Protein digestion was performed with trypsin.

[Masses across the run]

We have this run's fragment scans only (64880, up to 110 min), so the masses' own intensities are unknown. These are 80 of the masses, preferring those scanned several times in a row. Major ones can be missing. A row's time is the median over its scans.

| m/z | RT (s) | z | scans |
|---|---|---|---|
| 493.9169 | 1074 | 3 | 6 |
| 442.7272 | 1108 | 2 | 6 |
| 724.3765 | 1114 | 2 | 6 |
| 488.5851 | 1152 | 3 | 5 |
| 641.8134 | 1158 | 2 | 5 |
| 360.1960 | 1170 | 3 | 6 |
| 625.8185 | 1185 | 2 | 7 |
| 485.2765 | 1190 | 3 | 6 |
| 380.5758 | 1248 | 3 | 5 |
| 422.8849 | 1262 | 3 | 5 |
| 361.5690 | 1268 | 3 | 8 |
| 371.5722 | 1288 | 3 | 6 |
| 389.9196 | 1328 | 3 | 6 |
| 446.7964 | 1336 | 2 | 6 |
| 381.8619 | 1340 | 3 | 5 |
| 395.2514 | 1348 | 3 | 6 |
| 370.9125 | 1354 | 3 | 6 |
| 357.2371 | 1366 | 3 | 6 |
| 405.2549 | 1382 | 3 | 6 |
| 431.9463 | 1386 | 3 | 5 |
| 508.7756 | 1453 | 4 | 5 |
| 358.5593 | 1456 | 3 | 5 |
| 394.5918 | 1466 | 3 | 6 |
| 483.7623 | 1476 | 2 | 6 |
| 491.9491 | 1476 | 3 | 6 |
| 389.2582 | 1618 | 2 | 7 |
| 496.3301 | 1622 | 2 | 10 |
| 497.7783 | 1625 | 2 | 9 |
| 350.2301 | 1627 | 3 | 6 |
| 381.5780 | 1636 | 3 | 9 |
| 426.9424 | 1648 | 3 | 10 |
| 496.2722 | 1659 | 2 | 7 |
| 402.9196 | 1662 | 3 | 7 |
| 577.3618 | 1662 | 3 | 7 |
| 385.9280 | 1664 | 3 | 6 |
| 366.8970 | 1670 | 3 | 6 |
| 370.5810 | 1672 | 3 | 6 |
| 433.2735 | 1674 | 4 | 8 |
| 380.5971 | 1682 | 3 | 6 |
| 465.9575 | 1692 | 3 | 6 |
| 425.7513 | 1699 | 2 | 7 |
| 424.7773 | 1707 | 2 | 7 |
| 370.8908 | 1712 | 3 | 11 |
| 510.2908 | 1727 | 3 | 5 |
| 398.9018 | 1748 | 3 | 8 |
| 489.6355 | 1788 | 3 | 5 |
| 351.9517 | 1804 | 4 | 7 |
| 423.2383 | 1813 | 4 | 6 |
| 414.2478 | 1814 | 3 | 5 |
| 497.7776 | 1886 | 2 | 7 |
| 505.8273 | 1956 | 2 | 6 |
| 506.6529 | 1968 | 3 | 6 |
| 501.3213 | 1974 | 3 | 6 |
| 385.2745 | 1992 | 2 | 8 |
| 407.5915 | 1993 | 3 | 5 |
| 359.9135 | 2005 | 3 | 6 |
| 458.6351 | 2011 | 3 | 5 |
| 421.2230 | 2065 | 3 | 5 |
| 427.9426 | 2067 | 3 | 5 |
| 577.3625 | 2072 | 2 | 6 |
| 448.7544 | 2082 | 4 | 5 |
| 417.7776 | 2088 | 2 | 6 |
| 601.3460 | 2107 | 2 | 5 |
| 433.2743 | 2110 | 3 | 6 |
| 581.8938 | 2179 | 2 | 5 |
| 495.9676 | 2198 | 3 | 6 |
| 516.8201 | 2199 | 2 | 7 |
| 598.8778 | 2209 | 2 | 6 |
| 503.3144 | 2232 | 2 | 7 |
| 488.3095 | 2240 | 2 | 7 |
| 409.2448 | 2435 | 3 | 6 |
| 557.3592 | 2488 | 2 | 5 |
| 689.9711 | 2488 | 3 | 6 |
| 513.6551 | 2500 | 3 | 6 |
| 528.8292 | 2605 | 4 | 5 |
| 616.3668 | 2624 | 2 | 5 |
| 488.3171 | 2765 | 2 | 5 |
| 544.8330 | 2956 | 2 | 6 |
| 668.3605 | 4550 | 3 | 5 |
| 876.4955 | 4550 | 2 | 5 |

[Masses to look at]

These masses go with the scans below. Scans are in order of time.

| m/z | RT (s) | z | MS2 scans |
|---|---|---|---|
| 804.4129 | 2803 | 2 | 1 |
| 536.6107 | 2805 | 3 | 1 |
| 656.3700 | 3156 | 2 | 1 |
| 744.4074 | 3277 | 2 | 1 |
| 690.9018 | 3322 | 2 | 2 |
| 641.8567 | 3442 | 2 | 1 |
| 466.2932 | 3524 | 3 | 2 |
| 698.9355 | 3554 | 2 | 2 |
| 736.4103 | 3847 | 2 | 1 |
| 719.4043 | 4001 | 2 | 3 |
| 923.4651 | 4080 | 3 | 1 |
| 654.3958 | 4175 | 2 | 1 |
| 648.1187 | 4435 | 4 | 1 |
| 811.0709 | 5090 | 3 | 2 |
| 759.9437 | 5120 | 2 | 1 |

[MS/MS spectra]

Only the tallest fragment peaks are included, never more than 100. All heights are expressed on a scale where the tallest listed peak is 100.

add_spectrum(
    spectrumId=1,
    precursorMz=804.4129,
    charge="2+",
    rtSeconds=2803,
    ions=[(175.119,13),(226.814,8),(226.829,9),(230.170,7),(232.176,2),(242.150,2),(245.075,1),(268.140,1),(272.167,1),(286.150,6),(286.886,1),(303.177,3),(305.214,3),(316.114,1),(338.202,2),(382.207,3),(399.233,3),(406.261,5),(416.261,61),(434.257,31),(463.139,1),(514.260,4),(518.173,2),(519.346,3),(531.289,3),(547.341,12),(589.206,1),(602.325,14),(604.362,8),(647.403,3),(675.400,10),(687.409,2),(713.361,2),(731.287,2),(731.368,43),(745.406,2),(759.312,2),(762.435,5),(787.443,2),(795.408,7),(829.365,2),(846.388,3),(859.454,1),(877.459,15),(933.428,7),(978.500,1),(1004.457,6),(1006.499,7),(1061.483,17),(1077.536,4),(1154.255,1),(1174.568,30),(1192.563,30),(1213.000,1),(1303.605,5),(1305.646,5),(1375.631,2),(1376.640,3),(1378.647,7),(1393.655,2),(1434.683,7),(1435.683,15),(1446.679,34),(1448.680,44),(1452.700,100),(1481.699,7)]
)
Ion assignments: {"y1 +R": 175.119, "y2 +Q": 303.177, "y3 +L": 416.261, "y4 +D": 531.289, "y5 +A": 602.325, "y6 +E": 731.368, "y7 +D": 846.388, "y8 +S": 933.428, "y9 +A": 1004.457, "y10 +G": 1061.483, "y11 +L": 1174.568, "b1 +(tmtpro)-E": 434.257, "b2 +L": 547.341, "b3 +G": 604.362, "b4 +A": 675.400, "b5 +S": 762.435, "b6 +D": 877.459, "b7 +E": 1006.499, "b8 +A": 1077.536, "b9 +D": 1192.563, "b10 +L": 1305.646, "y2-17": 286.150, "y3-17": 399.233, "y4-17": 514.260, "y6-18": 713.361, "y7-17": 829.365, "b6-18": 859.454, "a1": 406.261, "a2": 519.346, "a4": 647.403, "a7": 978.500, "prec-18^2": 795.408, "int(LQ)": 242.150, "int(DE)": 245.075, "int(DEA)": 316.114, "tag ion": 305.214}
Best hit: (tmtpro)-ELGASDEADLQR
Probability: 0.99
Alternatives: none close

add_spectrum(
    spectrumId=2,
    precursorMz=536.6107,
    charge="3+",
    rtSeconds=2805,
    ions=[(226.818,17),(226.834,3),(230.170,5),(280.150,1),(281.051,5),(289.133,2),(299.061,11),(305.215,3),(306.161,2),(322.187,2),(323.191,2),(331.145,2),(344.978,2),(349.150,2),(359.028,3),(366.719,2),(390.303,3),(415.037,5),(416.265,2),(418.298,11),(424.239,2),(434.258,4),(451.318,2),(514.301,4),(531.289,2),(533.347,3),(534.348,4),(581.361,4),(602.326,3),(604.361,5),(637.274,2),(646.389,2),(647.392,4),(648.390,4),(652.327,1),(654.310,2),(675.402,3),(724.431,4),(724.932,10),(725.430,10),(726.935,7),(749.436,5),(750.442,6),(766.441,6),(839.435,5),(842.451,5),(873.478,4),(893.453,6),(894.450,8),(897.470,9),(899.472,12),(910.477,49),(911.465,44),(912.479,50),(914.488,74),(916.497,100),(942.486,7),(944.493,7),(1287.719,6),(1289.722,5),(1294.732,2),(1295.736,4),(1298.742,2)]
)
Same neutral mass as scan 1, in a different charge state and at about the same time. Shared peaks include that scan's b1, b3, b4, y3, y4 and y5.
Ion assignments: {"y3 +LQR": 416.265, "y4 +D": 531.289, "y5 +A": 602.326, "b1 +(tmtpro)-E": 434.258, "b3 +LG": 604.361, "b4 +A": 675.402, "tag ion": 305.215}
Best hit: (tmtpro)-ELGASDEADLQR
Probability: 0.90
Alternatives: none close

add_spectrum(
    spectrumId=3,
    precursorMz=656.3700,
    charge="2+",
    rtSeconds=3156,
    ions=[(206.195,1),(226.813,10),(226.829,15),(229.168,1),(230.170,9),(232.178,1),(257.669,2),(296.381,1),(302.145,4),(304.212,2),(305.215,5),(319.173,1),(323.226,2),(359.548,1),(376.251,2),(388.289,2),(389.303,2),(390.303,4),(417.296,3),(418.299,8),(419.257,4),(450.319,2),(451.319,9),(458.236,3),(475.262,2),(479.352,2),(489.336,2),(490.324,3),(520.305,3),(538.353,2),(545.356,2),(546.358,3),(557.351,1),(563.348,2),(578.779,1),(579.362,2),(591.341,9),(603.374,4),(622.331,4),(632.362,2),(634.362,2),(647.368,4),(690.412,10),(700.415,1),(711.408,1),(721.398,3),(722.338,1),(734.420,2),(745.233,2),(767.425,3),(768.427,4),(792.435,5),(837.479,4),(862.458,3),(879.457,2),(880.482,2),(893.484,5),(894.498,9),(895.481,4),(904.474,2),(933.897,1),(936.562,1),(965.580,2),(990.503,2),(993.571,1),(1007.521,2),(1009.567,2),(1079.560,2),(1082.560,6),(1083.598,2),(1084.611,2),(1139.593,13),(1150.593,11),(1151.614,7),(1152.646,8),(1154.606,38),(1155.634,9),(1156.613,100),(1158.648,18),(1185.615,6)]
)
Ion assignments: {"y3 +GSR": 319.173, "y5 +GV": 475.262, "y6 +F": 622.331, "y7 +V": 721.398, "y8 +A": 792.435, "y9 +T": 893.484, "b1 +(tmtpro)-N": 419.257, "b2 +T": 520.305, "b3 +A": 591.341, "b4 +V": 690.412, "b5 +F": 837.479, "b6 +G": 894.498, "b7 +V": 993.571, "y3-17": 302.145, "y5-17": 458.236, "a3": 563.348, "a7": 965.580, "prec-18^2": 647.368, "tag ion": 305.215}
Best hit: (tmtpro)-NTAVFGVGSR
Probability: 0.99
Alternatives: none close

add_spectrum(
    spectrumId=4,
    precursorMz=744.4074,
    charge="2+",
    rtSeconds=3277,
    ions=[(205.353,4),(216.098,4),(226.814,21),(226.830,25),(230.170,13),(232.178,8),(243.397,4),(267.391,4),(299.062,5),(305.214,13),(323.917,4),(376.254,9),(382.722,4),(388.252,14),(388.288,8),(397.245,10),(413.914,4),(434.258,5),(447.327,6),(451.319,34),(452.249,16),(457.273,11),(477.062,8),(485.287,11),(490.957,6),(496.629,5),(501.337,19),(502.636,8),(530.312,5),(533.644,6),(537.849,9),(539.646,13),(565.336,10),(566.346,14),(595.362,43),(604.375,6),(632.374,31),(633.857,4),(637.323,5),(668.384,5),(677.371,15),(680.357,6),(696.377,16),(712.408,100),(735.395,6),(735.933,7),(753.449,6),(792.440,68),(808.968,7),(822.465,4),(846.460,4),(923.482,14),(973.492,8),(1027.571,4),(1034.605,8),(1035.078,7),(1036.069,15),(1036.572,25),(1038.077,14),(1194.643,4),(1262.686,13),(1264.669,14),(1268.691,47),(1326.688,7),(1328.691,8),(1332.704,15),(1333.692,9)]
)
Ion assignments: {"y1 +K(tmtpro)": 451.319, "y2 +D": 566.346, "y4 +PE": 792.440, "y5 +M": 923.482, "y6 +L": 1036.572, "b1 +(tmtpro)-M(ox)": 452.249, "b2 +L": 565.336, "b3 +M": 696.377, "y3-18": 677.371, "b2-64": 501.337, "b3-64": 632.374, "b6-64": 973.492, "a3": 668.384, "prec-64^2": 712.408, "prec-18^2": 735.395, "tag ion": 305.214}
Best hit: (tmtpro)-M(ox)LMPEDK(tmtpro)
Probability: 0.98
Alternatives: none close

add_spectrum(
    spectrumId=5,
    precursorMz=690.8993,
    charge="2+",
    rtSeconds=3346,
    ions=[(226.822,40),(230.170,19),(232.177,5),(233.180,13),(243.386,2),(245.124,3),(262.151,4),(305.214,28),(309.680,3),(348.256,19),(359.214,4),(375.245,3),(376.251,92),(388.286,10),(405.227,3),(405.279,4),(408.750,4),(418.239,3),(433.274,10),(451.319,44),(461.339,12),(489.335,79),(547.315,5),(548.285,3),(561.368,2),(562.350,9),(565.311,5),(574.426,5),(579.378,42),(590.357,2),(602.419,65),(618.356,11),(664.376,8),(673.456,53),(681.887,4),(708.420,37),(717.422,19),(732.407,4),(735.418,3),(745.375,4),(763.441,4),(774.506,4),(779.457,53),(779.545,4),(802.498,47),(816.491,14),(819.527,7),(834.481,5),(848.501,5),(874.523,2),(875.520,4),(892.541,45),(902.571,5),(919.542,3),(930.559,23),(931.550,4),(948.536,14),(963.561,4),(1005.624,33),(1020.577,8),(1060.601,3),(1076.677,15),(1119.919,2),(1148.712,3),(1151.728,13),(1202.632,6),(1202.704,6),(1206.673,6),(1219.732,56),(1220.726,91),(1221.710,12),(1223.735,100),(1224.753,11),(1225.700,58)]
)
Ion assignments: {"y2 +SR": 262.151, "y4 +GV": 418.239, "y5 +F": 565.311, "y6 +V": 664.376, "y7 +V": 763.441, "y8 +A": 834.481, "y9 +N": 948.536, "b1 +(tmtpro)-Q": 433.274, "b2 +N": 547.315, "b3 +A": 618.356, "b4 +V": 717.422, "b5 +V": 816.491, "b6 +F": 963.561, "b7 +G": 1020.577, "b9 +VS": 1206.673, "y2-17": 245.124, "y5-17": 548.285, "a1": 405.279, "a3": 590.357, "prec-18^2": 681.887, "tag ion": 305.214}
Best hit: (tmtpro)-QNAVVFGVSR
Probability: 0.90
Alternatives: none close
Probable second peptide in the scan: (tmtpro)-AILAEQK(tmtpro) (2+), giving y1 451.319, b2 489.335, y2 579.378, b3 602.419, b4 673.456, y3 708.420, y4 779.457, b5 802.498, y5 892.541, b6 930.559, y6 1005.624

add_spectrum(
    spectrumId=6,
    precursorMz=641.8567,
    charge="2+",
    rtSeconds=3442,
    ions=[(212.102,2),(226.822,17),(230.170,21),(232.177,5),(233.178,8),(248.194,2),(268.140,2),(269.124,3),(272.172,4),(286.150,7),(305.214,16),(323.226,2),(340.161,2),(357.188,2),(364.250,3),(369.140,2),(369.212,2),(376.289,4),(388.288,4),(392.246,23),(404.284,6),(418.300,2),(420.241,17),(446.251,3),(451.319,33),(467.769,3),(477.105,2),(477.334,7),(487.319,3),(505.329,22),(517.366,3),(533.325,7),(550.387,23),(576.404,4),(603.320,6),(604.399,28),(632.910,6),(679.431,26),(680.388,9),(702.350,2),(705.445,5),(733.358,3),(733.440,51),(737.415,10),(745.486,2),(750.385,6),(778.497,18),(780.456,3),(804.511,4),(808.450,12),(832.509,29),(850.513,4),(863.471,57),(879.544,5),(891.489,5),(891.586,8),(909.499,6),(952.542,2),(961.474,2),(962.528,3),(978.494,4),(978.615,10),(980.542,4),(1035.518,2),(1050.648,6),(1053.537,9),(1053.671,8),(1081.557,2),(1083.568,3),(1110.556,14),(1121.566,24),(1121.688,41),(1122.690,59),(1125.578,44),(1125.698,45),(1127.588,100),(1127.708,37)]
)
Ion assignments: {"y6": 603.320, "y7 +F": 750.385, "y8 +L": 863.471, "b1 +(tmtpro)-D": 420.241, "b2 +L": 533.325, "b3 +F": 680.388, "b4 +G": 737.415, "b5 +A": 808.450, "b6 +T": 909.499, "b7 +A": 980.542, "y2-17": 286.150, "y3-17": 357.188, "y7-17": 733.358, "b6-18": 891.489, "b7-18": 962.528, "a1": 392.246, "a2": 505.329, "a5": 780.456, "a7": 952.542, "tag ion": 305.214}
Best hit: (tmtpro)-DLFGATAQR
Probability: 0.99
Alternatives: none close

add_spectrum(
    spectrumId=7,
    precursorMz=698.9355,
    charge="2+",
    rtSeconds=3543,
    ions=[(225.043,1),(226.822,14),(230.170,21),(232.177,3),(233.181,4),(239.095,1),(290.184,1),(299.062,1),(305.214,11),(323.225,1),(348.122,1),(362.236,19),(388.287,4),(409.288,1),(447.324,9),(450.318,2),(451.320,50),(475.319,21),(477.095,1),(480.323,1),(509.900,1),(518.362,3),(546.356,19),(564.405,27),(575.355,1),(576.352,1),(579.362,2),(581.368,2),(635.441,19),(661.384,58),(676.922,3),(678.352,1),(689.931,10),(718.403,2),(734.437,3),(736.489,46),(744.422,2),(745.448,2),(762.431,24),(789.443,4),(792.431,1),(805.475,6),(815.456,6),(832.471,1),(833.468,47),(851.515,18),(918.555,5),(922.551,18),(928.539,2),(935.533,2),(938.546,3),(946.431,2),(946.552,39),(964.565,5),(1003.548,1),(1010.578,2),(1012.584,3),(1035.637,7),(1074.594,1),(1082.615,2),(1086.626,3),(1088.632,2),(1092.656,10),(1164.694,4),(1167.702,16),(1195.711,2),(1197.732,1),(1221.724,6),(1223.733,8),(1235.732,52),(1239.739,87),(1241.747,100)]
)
Ion assignments: {"y1 +K(tmtpro)": 451.320, "y2 +L": 564.405, "y3 +A": 635.441, "y4 +T": 736.489, "y5 +D": 851.515, "y6 +A": 922.551, "y7 +L": 1035.637, "b1 +(tmtpro)-G": 362.236, "b2 +L": 475.319, "b3 +A": 546.356, "b4 +D": 661.384, "b5 +T": 762.431, "b6 +A": 833.468, "b7 +L": 946.552, "b5-18": 744.422, "b6-18": 815.456, "b7-18": 928.539, "a2": 447.324, "a3": 518.362, "a5": 734.437, "a6": 805.475, "a7": 918.555, "prec-18^2": 689.931, "tag ion": 305.214}
Best hit: (tmtpro)-GLADTALK(tmtpro)
Probability: 0.99
Alternatives: none close

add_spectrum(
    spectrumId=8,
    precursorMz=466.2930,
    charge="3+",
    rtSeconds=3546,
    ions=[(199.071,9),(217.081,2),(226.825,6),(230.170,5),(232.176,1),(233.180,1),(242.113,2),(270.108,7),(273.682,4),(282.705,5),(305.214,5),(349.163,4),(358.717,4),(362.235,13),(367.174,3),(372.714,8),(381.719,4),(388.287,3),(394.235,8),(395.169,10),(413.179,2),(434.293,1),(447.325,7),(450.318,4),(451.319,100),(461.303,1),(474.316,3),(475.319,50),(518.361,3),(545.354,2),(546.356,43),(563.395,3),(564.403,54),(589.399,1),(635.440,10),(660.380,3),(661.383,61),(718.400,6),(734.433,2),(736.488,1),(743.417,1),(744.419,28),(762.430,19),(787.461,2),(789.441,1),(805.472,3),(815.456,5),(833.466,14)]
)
Same neutral mass as scan 7, at another charge and at about the same time. Shared peaks include scan 7's b3, b4, b5, b6, y1, y2, y3 and y4.
Ion assignments: {"y1 +K(tmtpro)": 451.319, "y2 +L": 564.403, "y2^2": 282.705, "y3 +A": 635.440, "y4 +T": 736.488, "b1 +(tmtpro)-G": 362.235, "b2 +L": 475.319, "b3 +A": 546.356, "b4 +D": 661.383, "b5 +T": 762.430, "b6 +A": 833.466, "y1-17": 434.293, "b5-18": 744.419, "b6-18": 815.456, "a2": 447.325, "a3": 518.361, "a5": 734.433, "a6": 805.472, "int(DT-18)": 199.071, "int(DT)": 217.081, "tag ion": 305.214}
Best hit: (tmtpro)-GLADTALK(tmtpro)
Probability: 0.99
Alternatives: none close

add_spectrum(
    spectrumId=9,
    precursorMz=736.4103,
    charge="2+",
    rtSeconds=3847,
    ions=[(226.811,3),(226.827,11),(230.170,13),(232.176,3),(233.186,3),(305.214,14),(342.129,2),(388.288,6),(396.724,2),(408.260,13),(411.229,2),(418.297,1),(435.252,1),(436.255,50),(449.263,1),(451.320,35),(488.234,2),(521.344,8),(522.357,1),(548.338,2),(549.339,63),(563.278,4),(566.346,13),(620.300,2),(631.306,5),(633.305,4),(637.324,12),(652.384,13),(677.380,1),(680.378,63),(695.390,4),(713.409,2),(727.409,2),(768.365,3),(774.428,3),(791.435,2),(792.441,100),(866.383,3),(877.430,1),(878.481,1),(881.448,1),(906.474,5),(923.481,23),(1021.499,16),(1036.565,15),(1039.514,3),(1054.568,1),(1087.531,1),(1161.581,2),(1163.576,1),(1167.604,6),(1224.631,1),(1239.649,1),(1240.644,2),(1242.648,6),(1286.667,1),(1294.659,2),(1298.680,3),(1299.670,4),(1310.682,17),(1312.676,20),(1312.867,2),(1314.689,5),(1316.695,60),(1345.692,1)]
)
Relative to scan 4, the neutral mass is about 15.99 Da lighter. The peaks in common include scan 4's y1, y2, y4, y5 and y6. Moved by the same mass: that scan's b1 to 436.255, b2 to 549.339, b3 to 680.378.
Ion assignments: {"y1 +K(tmtpro)": 451.320, "y2 +D": 566.346, "y3 +E": 695.390, "y4 +P": 792.441, "y4^2": 396.724, "y5 +M": 923.481, "y6 +L": 1036.565, "b1 +(tmtpro)-M": 436.255, "b2 +L": 549.339, "b3 +M": 680.378, "b5 +PE": 906.474, "b6 +D": 1021.499, "y2-18": 548.338, "y3-18": 677.380, "y4-18": 774.428, "a1": 408.260, "a2": 521.344, "a3": 652.384, "a5": 878.481, "prec-18^2": 727.409, "int(PED)": 342.129, "tag ion": 305.214}
Best hit: (tmtpro)-MLMPEDK(tmtpro)
Probability: 0.99
Alternatives: none close

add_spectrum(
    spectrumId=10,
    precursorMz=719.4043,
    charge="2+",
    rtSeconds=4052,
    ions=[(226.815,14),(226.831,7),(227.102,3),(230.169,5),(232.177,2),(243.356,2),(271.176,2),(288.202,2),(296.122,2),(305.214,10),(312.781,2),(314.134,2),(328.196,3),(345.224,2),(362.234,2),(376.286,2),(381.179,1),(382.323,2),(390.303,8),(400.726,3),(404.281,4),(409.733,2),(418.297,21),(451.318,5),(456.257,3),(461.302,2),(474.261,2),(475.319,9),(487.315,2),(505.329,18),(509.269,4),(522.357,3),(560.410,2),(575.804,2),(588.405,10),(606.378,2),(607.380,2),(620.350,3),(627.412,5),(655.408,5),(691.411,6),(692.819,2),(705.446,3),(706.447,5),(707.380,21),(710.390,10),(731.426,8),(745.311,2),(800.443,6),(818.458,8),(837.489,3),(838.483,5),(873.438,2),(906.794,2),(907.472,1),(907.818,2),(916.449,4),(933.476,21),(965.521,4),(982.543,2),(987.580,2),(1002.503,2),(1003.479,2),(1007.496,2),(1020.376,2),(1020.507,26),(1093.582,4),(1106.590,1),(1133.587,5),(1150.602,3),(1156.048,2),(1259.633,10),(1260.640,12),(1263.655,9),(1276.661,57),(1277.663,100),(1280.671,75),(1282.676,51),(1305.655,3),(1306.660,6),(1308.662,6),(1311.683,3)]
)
Ion assignments: {"y2 +LR": 288.202, "y3 +G": 345.224, "y5 +FQ": 620.350, "y6 +S": 707.380, "y8 +PE": 933.476, "y9 +S": 1020.507, "b1 +(tmtpro)-L": 418.297, "b2 +S": 505.329, "b4 +PE": 731.426, "b5 +S": 818.458, "b6 +F": 965.521, "b7 +Q": 1093.582, "b8 +G": 1150.602, "y2-17": 271.176, "y3-17": 328.196, "y4-17": 456.257, "y8-17": 916.449, "y9-18": 1002.503, "y9-17": 1003.479, "b2-18": 487.315, "b5-18": 800.443, "a1": 390.303, "int(SPE-18)": 296.122, "int(SPE)": 314.134, "tag ion": 305.214}
Best hit: (tmtpro)-LSPESFQGLR
Probability: 0.99
Alternatives: none close

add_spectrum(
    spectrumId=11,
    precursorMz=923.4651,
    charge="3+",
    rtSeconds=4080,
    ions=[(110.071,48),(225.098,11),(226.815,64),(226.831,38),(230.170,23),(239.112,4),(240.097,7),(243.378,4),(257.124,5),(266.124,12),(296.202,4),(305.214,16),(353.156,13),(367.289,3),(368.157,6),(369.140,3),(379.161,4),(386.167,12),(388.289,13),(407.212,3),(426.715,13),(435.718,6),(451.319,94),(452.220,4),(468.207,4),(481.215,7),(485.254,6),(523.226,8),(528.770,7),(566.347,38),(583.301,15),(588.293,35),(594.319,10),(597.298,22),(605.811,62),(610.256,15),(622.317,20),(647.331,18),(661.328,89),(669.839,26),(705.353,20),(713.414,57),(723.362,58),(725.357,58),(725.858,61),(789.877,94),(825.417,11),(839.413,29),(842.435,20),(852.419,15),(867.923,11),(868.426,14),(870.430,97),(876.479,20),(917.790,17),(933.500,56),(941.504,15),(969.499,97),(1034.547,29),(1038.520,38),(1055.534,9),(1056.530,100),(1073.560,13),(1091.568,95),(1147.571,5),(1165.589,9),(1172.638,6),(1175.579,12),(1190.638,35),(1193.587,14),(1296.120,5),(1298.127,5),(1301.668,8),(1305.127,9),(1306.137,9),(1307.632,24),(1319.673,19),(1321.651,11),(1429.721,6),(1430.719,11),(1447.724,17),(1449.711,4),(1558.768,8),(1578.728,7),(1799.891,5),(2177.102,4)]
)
Ion assignments: {"y1 +K(tmtpro)": 451.319, "y2 +D": 566.347, "y3 +F": 713.414, "y4 +Y": 876.479, "y5 +G": 933.500, "y6 +T": 1034.547, "y7 +G": 1091.568, "y8 +V": 1190.638, "y9 +E": 1319.673, "y10 +Q": 1447.724, "y13 +SHQ": 1799.891, "b3 +(tmtpro)-D(-h2o)GY": 622.317, "b4 +T": 723.362, "b5 +F": 870.430, "b6 +V": 969.499, "b7 +S": 1056.530, "b8 +H": 1193.587, "b8^2": 597.298, "b9 +Q": 1321.651, "b9^2": 661.328, "b10 +Q": 1449.711, "b10^2": 725.357, "b11^2 +E": 789.877, "b12^2 +V": 839.413, "b13^2 +G": 867.923, "y7-18": 1073.560, "y9-18": 1301.668, "y10-18": 1429.721, "y10-17": 1430.719, "y11-17": 1558.768, "b4-18": 705.353, "b5-18": 852.419, "b7-18": 1038.520, "b8-18": 1175.579, "b8-18^2": 588.293, "a3": 594.319, "a5": 842.435, "a6": 941.504, "a8": 1165.589, "prec-17^3": 917.790, "int(SH)": 225.098, "int(QQ)": 257.124, "int(HQ)": 266.124, "int(SHQ)": 353.156, "int(GYF)": 368.157, "int(GTGY)": 379.161, "int(QQE)": 386.167, "int(SHQQ)": 481.215, "int(HQQE)": 523.226, "imm. H": 110.071, "tag ion": 305.214, "b10^2 isotope": 725.858, "b13^2 isotope": 868.426}
Best hit: (tmtpro)-D(-h2o)GYTFVSHQQEVGTGYFDK(tmtpro)
Probability: 0.85
Alternatives: none close

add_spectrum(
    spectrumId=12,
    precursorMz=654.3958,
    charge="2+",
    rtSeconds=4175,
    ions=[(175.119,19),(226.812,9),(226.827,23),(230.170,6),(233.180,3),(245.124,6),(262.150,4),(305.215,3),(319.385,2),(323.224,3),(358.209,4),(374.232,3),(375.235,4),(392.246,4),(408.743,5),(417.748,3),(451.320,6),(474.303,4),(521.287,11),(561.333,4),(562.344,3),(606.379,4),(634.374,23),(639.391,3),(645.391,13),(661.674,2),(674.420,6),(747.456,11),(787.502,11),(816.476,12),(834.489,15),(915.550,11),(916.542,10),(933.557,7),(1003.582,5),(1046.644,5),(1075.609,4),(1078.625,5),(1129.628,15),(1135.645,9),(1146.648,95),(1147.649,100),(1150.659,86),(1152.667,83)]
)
Ion assignments: {"y1 +R": 175.119, "y2 +S": 262.150, "y3 +I": 375.235, "y4 +V": 474.303, "y5 +S": 561.333, "y6 +I": 674.420, "y7 +I": 787.502, "y8 +E": 916.542, "b1 +(tmtpro)-S": 392.246, "b2 +E": 521.287, "b3 +I": 634.374, "b4 +I": 747.456, "b5 +S": 834.489, "b6 +V": 933.557, "b7 +I": 1046.644, "y2-17": 245.124, "y3-17": 358.209, "b5-18": 816.476, "b6-18": 915.550, "a3": 606.379, "prec-18^2": 645.391, "tag ion": 305.215}
Best hit: (tmtpro)-SEIISVISR
Probability: 0.99
Alternatives: none close

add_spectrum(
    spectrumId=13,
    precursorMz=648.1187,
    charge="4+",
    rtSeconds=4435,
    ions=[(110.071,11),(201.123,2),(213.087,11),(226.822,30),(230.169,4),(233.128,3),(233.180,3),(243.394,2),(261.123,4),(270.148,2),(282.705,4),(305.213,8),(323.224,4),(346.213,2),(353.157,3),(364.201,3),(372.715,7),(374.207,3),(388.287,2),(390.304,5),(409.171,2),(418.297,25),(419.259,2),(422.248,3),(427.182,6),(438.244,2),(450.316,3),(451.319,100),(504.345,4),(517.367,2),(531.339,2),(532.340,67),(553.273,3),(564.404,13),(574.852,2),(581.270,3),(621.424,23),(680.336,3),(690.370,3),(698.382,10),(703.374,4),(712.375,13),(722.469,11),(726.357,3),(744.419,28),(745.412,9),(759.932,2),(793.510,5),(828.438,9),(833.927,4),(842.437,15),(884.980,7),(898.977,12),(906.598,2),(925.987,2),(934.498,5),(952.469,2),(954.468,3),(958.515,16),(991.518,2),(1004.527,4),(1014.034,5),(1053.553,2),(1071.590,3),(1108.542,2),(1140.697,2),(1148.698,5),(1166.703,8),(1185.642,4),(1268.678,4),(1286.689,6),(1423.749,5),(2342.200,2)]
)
Ion assignments: {"y1 +K(tmtpro)": 451.319, "y2 +L": 564.404, "y2^2": 282.705, "y3 +G": 621.424, "y4 +T": 722.469, "y5 +A": 793.510, "y6 +I": 906.598, "y8 +PY": 1166.703, "y11^2 +NTH": 759.932, "b1 +(tmtpro)-L": 418.297, "b2 +N": 532.340, "b4 +PD": 744.419, "b6 +VD": 958.515, "b7 +I": 1071.590, "b8 +N": 1185.642, "b9 +T": 1286.689, "b10 +H": 1423.749, "b10^2": 712.375, "b12^2 +PY": 842.437, "b13^2 +I": 898.977, "b14^2 +A": 934.498, "y8-18": 1148.698, "y8-18^2": 574.852, "b9-18": 1268.678, "b10-18^2": 703.374, "b12-17^2": 833.927, "b14-17^2": 925.987, "b16-18^2": 1004.527, "a1": 390.304, "a2": 504.345, "int(PD)": 213.087, "int(PY-28)": 233.128, "int(PY)": 261.123, "int(NTH)": 353.157, "int(PYI)": 374.207, "int(PDVD)": 427.182, "imm. H": 110.071, "tag ion": 305.213}
Best hit: (tmtpro)-LNPDVDINTHPYIATGLK(tmtpro)
Probability: 0.99
Alternatives: none close

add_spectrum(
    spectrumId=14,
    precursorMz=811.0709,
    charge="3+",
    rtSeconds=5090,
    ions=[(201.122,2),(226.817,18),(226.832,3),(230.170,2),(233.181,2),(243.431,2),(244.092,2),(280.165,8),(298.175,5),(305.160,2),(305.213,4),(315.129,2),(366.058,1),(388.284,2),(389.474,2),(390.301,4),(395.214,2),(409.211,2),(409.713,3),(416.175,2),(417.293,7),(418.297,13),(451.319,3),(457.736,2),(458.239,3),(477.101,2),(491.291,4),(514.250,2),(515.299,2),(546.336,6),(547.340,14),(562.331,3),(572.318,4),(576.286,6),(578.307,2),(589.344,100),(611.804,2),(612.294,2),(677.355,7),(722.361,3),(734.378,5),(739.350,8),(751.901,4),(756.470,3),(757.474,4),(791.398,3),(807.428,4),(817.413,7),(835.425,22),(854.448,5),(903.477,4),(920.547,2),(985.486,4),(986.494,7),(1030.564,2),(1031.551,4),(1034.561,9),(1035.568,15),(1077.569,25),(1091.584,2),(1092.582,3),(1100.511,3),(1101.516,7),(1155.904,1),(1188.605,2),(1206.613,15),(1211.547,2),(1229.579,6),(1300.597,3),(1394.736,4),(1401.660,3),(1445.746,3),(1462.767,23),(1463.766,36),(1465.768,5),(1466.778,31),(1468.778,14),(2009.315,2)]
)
Ion assignments: {"y4": 576.286, "y5 +Y": 739.350, "y7 +FV": 985.486, "y8 +D": 1100.511, "b1 +(tmtpro)-W": 491.291, "b2 +A": 562.331, "b3 +D": 677.355, "b4 +G": 734.378, "b5 +T": 835.425, "b7 +PV": 1031.551, "y9-17": 1211.547, "b5-18": 817.413, "a5": 807.428, "tag ion": 305.213}
Best hit: (tmtpro)-WADGTPVTAQDFVYSWQR
Probability: 0.90
Alternatives: none close

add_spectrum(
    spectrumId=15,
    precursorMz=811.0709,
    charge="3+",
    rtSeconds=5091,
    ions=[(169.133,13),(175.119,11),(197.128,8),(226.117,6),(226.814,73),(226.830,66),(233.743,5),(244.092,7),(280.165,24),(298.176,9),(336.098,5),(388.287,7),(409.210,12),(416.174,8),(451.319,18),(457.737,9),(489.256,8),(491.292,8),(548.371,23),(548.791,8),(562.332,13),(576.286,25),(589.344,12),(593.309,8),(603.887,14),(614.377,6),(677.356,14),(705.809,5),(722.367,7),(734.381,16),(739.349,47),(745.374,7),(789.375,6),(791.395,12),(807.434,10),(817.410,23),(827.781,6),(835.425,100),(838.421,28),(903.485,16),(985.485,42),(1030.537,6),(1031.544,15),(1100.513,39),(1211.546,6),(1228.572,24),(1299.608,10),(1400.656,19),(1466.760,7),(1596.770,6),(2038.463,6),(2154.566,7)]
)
Same precursor as scan 14 and at about the same time. Shared peaks include that scan's b3, b4, b5, b7, y4, y5, y7 and y8.
Ion assignments: {"y1 +R": 175.119, "y3 +WQ": 489.256, "y4 +S": 576.286, "y5 +Y": 739.349, "y6 +V": 838.421, "y7 +F": 985.485, "y8 +D": 1100.513, "y9 +Q": 1228.572, "y10 +A": 1299.608, "y11 +T": 1400.656, "y13 +PV": 1596.770, "b1 +(tmtpro)-W": 491.292, "b2 +A": 562.332, "b3 +D": 677.356, "b4 +G": 734.381, "b5 +T": 835.425, "b7 +PV": 1031.544, "y9-17": 1211.546, "b5-18": 817.410, "a5": 807.434, "int(PV-28)": 169.133, "int(PV)": 197.128, "int(QD)": 244.092, "int(TPV-18)": 280.165, "int(TPV)": 298.176, "int(TAQD)": 416.174}
Best hit: (tmtpro)-WADGTPVTAQDFVYSWQR
Probability: 0.99
Alternatives: none close

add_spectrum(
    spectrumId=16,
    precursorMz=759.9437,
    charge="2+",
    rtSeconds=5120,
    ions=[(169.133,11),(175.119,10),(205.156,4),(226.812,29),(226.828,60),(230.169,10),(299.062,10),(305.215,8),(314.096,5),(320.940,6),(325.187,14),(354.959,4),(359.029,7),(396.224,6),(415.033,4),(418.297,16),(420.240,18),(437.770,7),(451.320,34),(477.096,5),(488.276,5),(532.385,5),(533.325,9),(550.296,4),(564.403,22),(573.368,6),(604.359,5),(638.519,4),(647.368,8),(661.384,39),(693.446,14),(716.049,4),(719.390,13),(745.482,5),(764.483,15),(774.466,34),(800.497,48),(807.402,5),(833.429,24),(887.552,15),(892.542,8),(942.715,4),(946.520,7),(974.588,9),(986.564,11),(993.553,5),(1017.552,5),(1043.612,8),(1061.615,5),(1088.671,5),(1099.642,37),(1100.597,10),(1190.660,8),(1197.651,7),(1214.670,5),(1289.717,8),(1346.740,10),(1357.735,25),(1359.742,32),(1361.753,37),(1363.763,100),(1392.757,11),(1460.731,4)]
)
Ion assignments: {"y1 +R": 175.119, "y5": 573.368, "y7 +NI": 800.497, "y9 +AD": 986.564, "y10 +I": 1099.642, "b1 +(tmtpro)-D": 420.240, "b2 +I": 533.325, "b3 +A": 604.359, "b4 +D": 719.390, "b5 +N": 833.429, "b6 +I": 946.520, "b7 +A": 1017.552, "b8-18": 1100.597, "b9-17": 1214.670, "tag ion": 305.215}
Best hit: (tmtpro)-DIADNIATILR
Probability: 0.99
Alternatives: none close

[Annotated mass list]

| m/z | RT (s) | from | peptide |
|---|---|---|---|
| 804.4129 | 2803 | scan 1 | (tmtpro)-ELGASDEADLQR |
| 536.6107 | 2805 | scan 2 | (tmtpro)-ELGASDEADLQR |
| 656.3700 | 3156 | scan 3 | (tmtpro)-NTAVFGVGSR |
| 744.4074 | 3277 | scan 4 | (tmtpro)-M(ox)LMPEDK(tmtpro) |
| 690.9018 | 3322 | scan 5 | (tmtpro)-QNAVVFGVSR |
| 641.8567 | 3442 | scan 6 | (tmtpro)-DLFGATAQR |
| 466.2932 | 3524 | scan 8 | (tmtpro)-GLADTALK(tmtpro) |
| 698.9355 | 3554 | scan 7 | (tmtpro)-GLADTALK(tmtpro) |
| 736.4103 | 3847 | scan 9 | (tmtpro)-MLMPEDK(tmtpro) |
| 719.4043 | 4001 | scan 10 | (tmtpro)-LSPESFQGLR |
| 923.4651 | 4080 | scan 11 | (tmtpro)-D(-h2o)GYTFVSHQQEVGTGYFDK(tmtpro) |
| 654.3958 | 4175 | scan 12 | (tmtpro)-SEIISVISR |
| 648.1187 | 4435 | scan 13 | (tmtpro)-LNPDVDINTHPYIATGLK(tmtpro) |
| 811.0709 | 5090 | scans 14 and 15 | (tmtpro)-WADGTPVTAQDFVYSWQR |
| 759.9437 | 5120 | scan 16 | (tmtpro)-DIADNIATILR |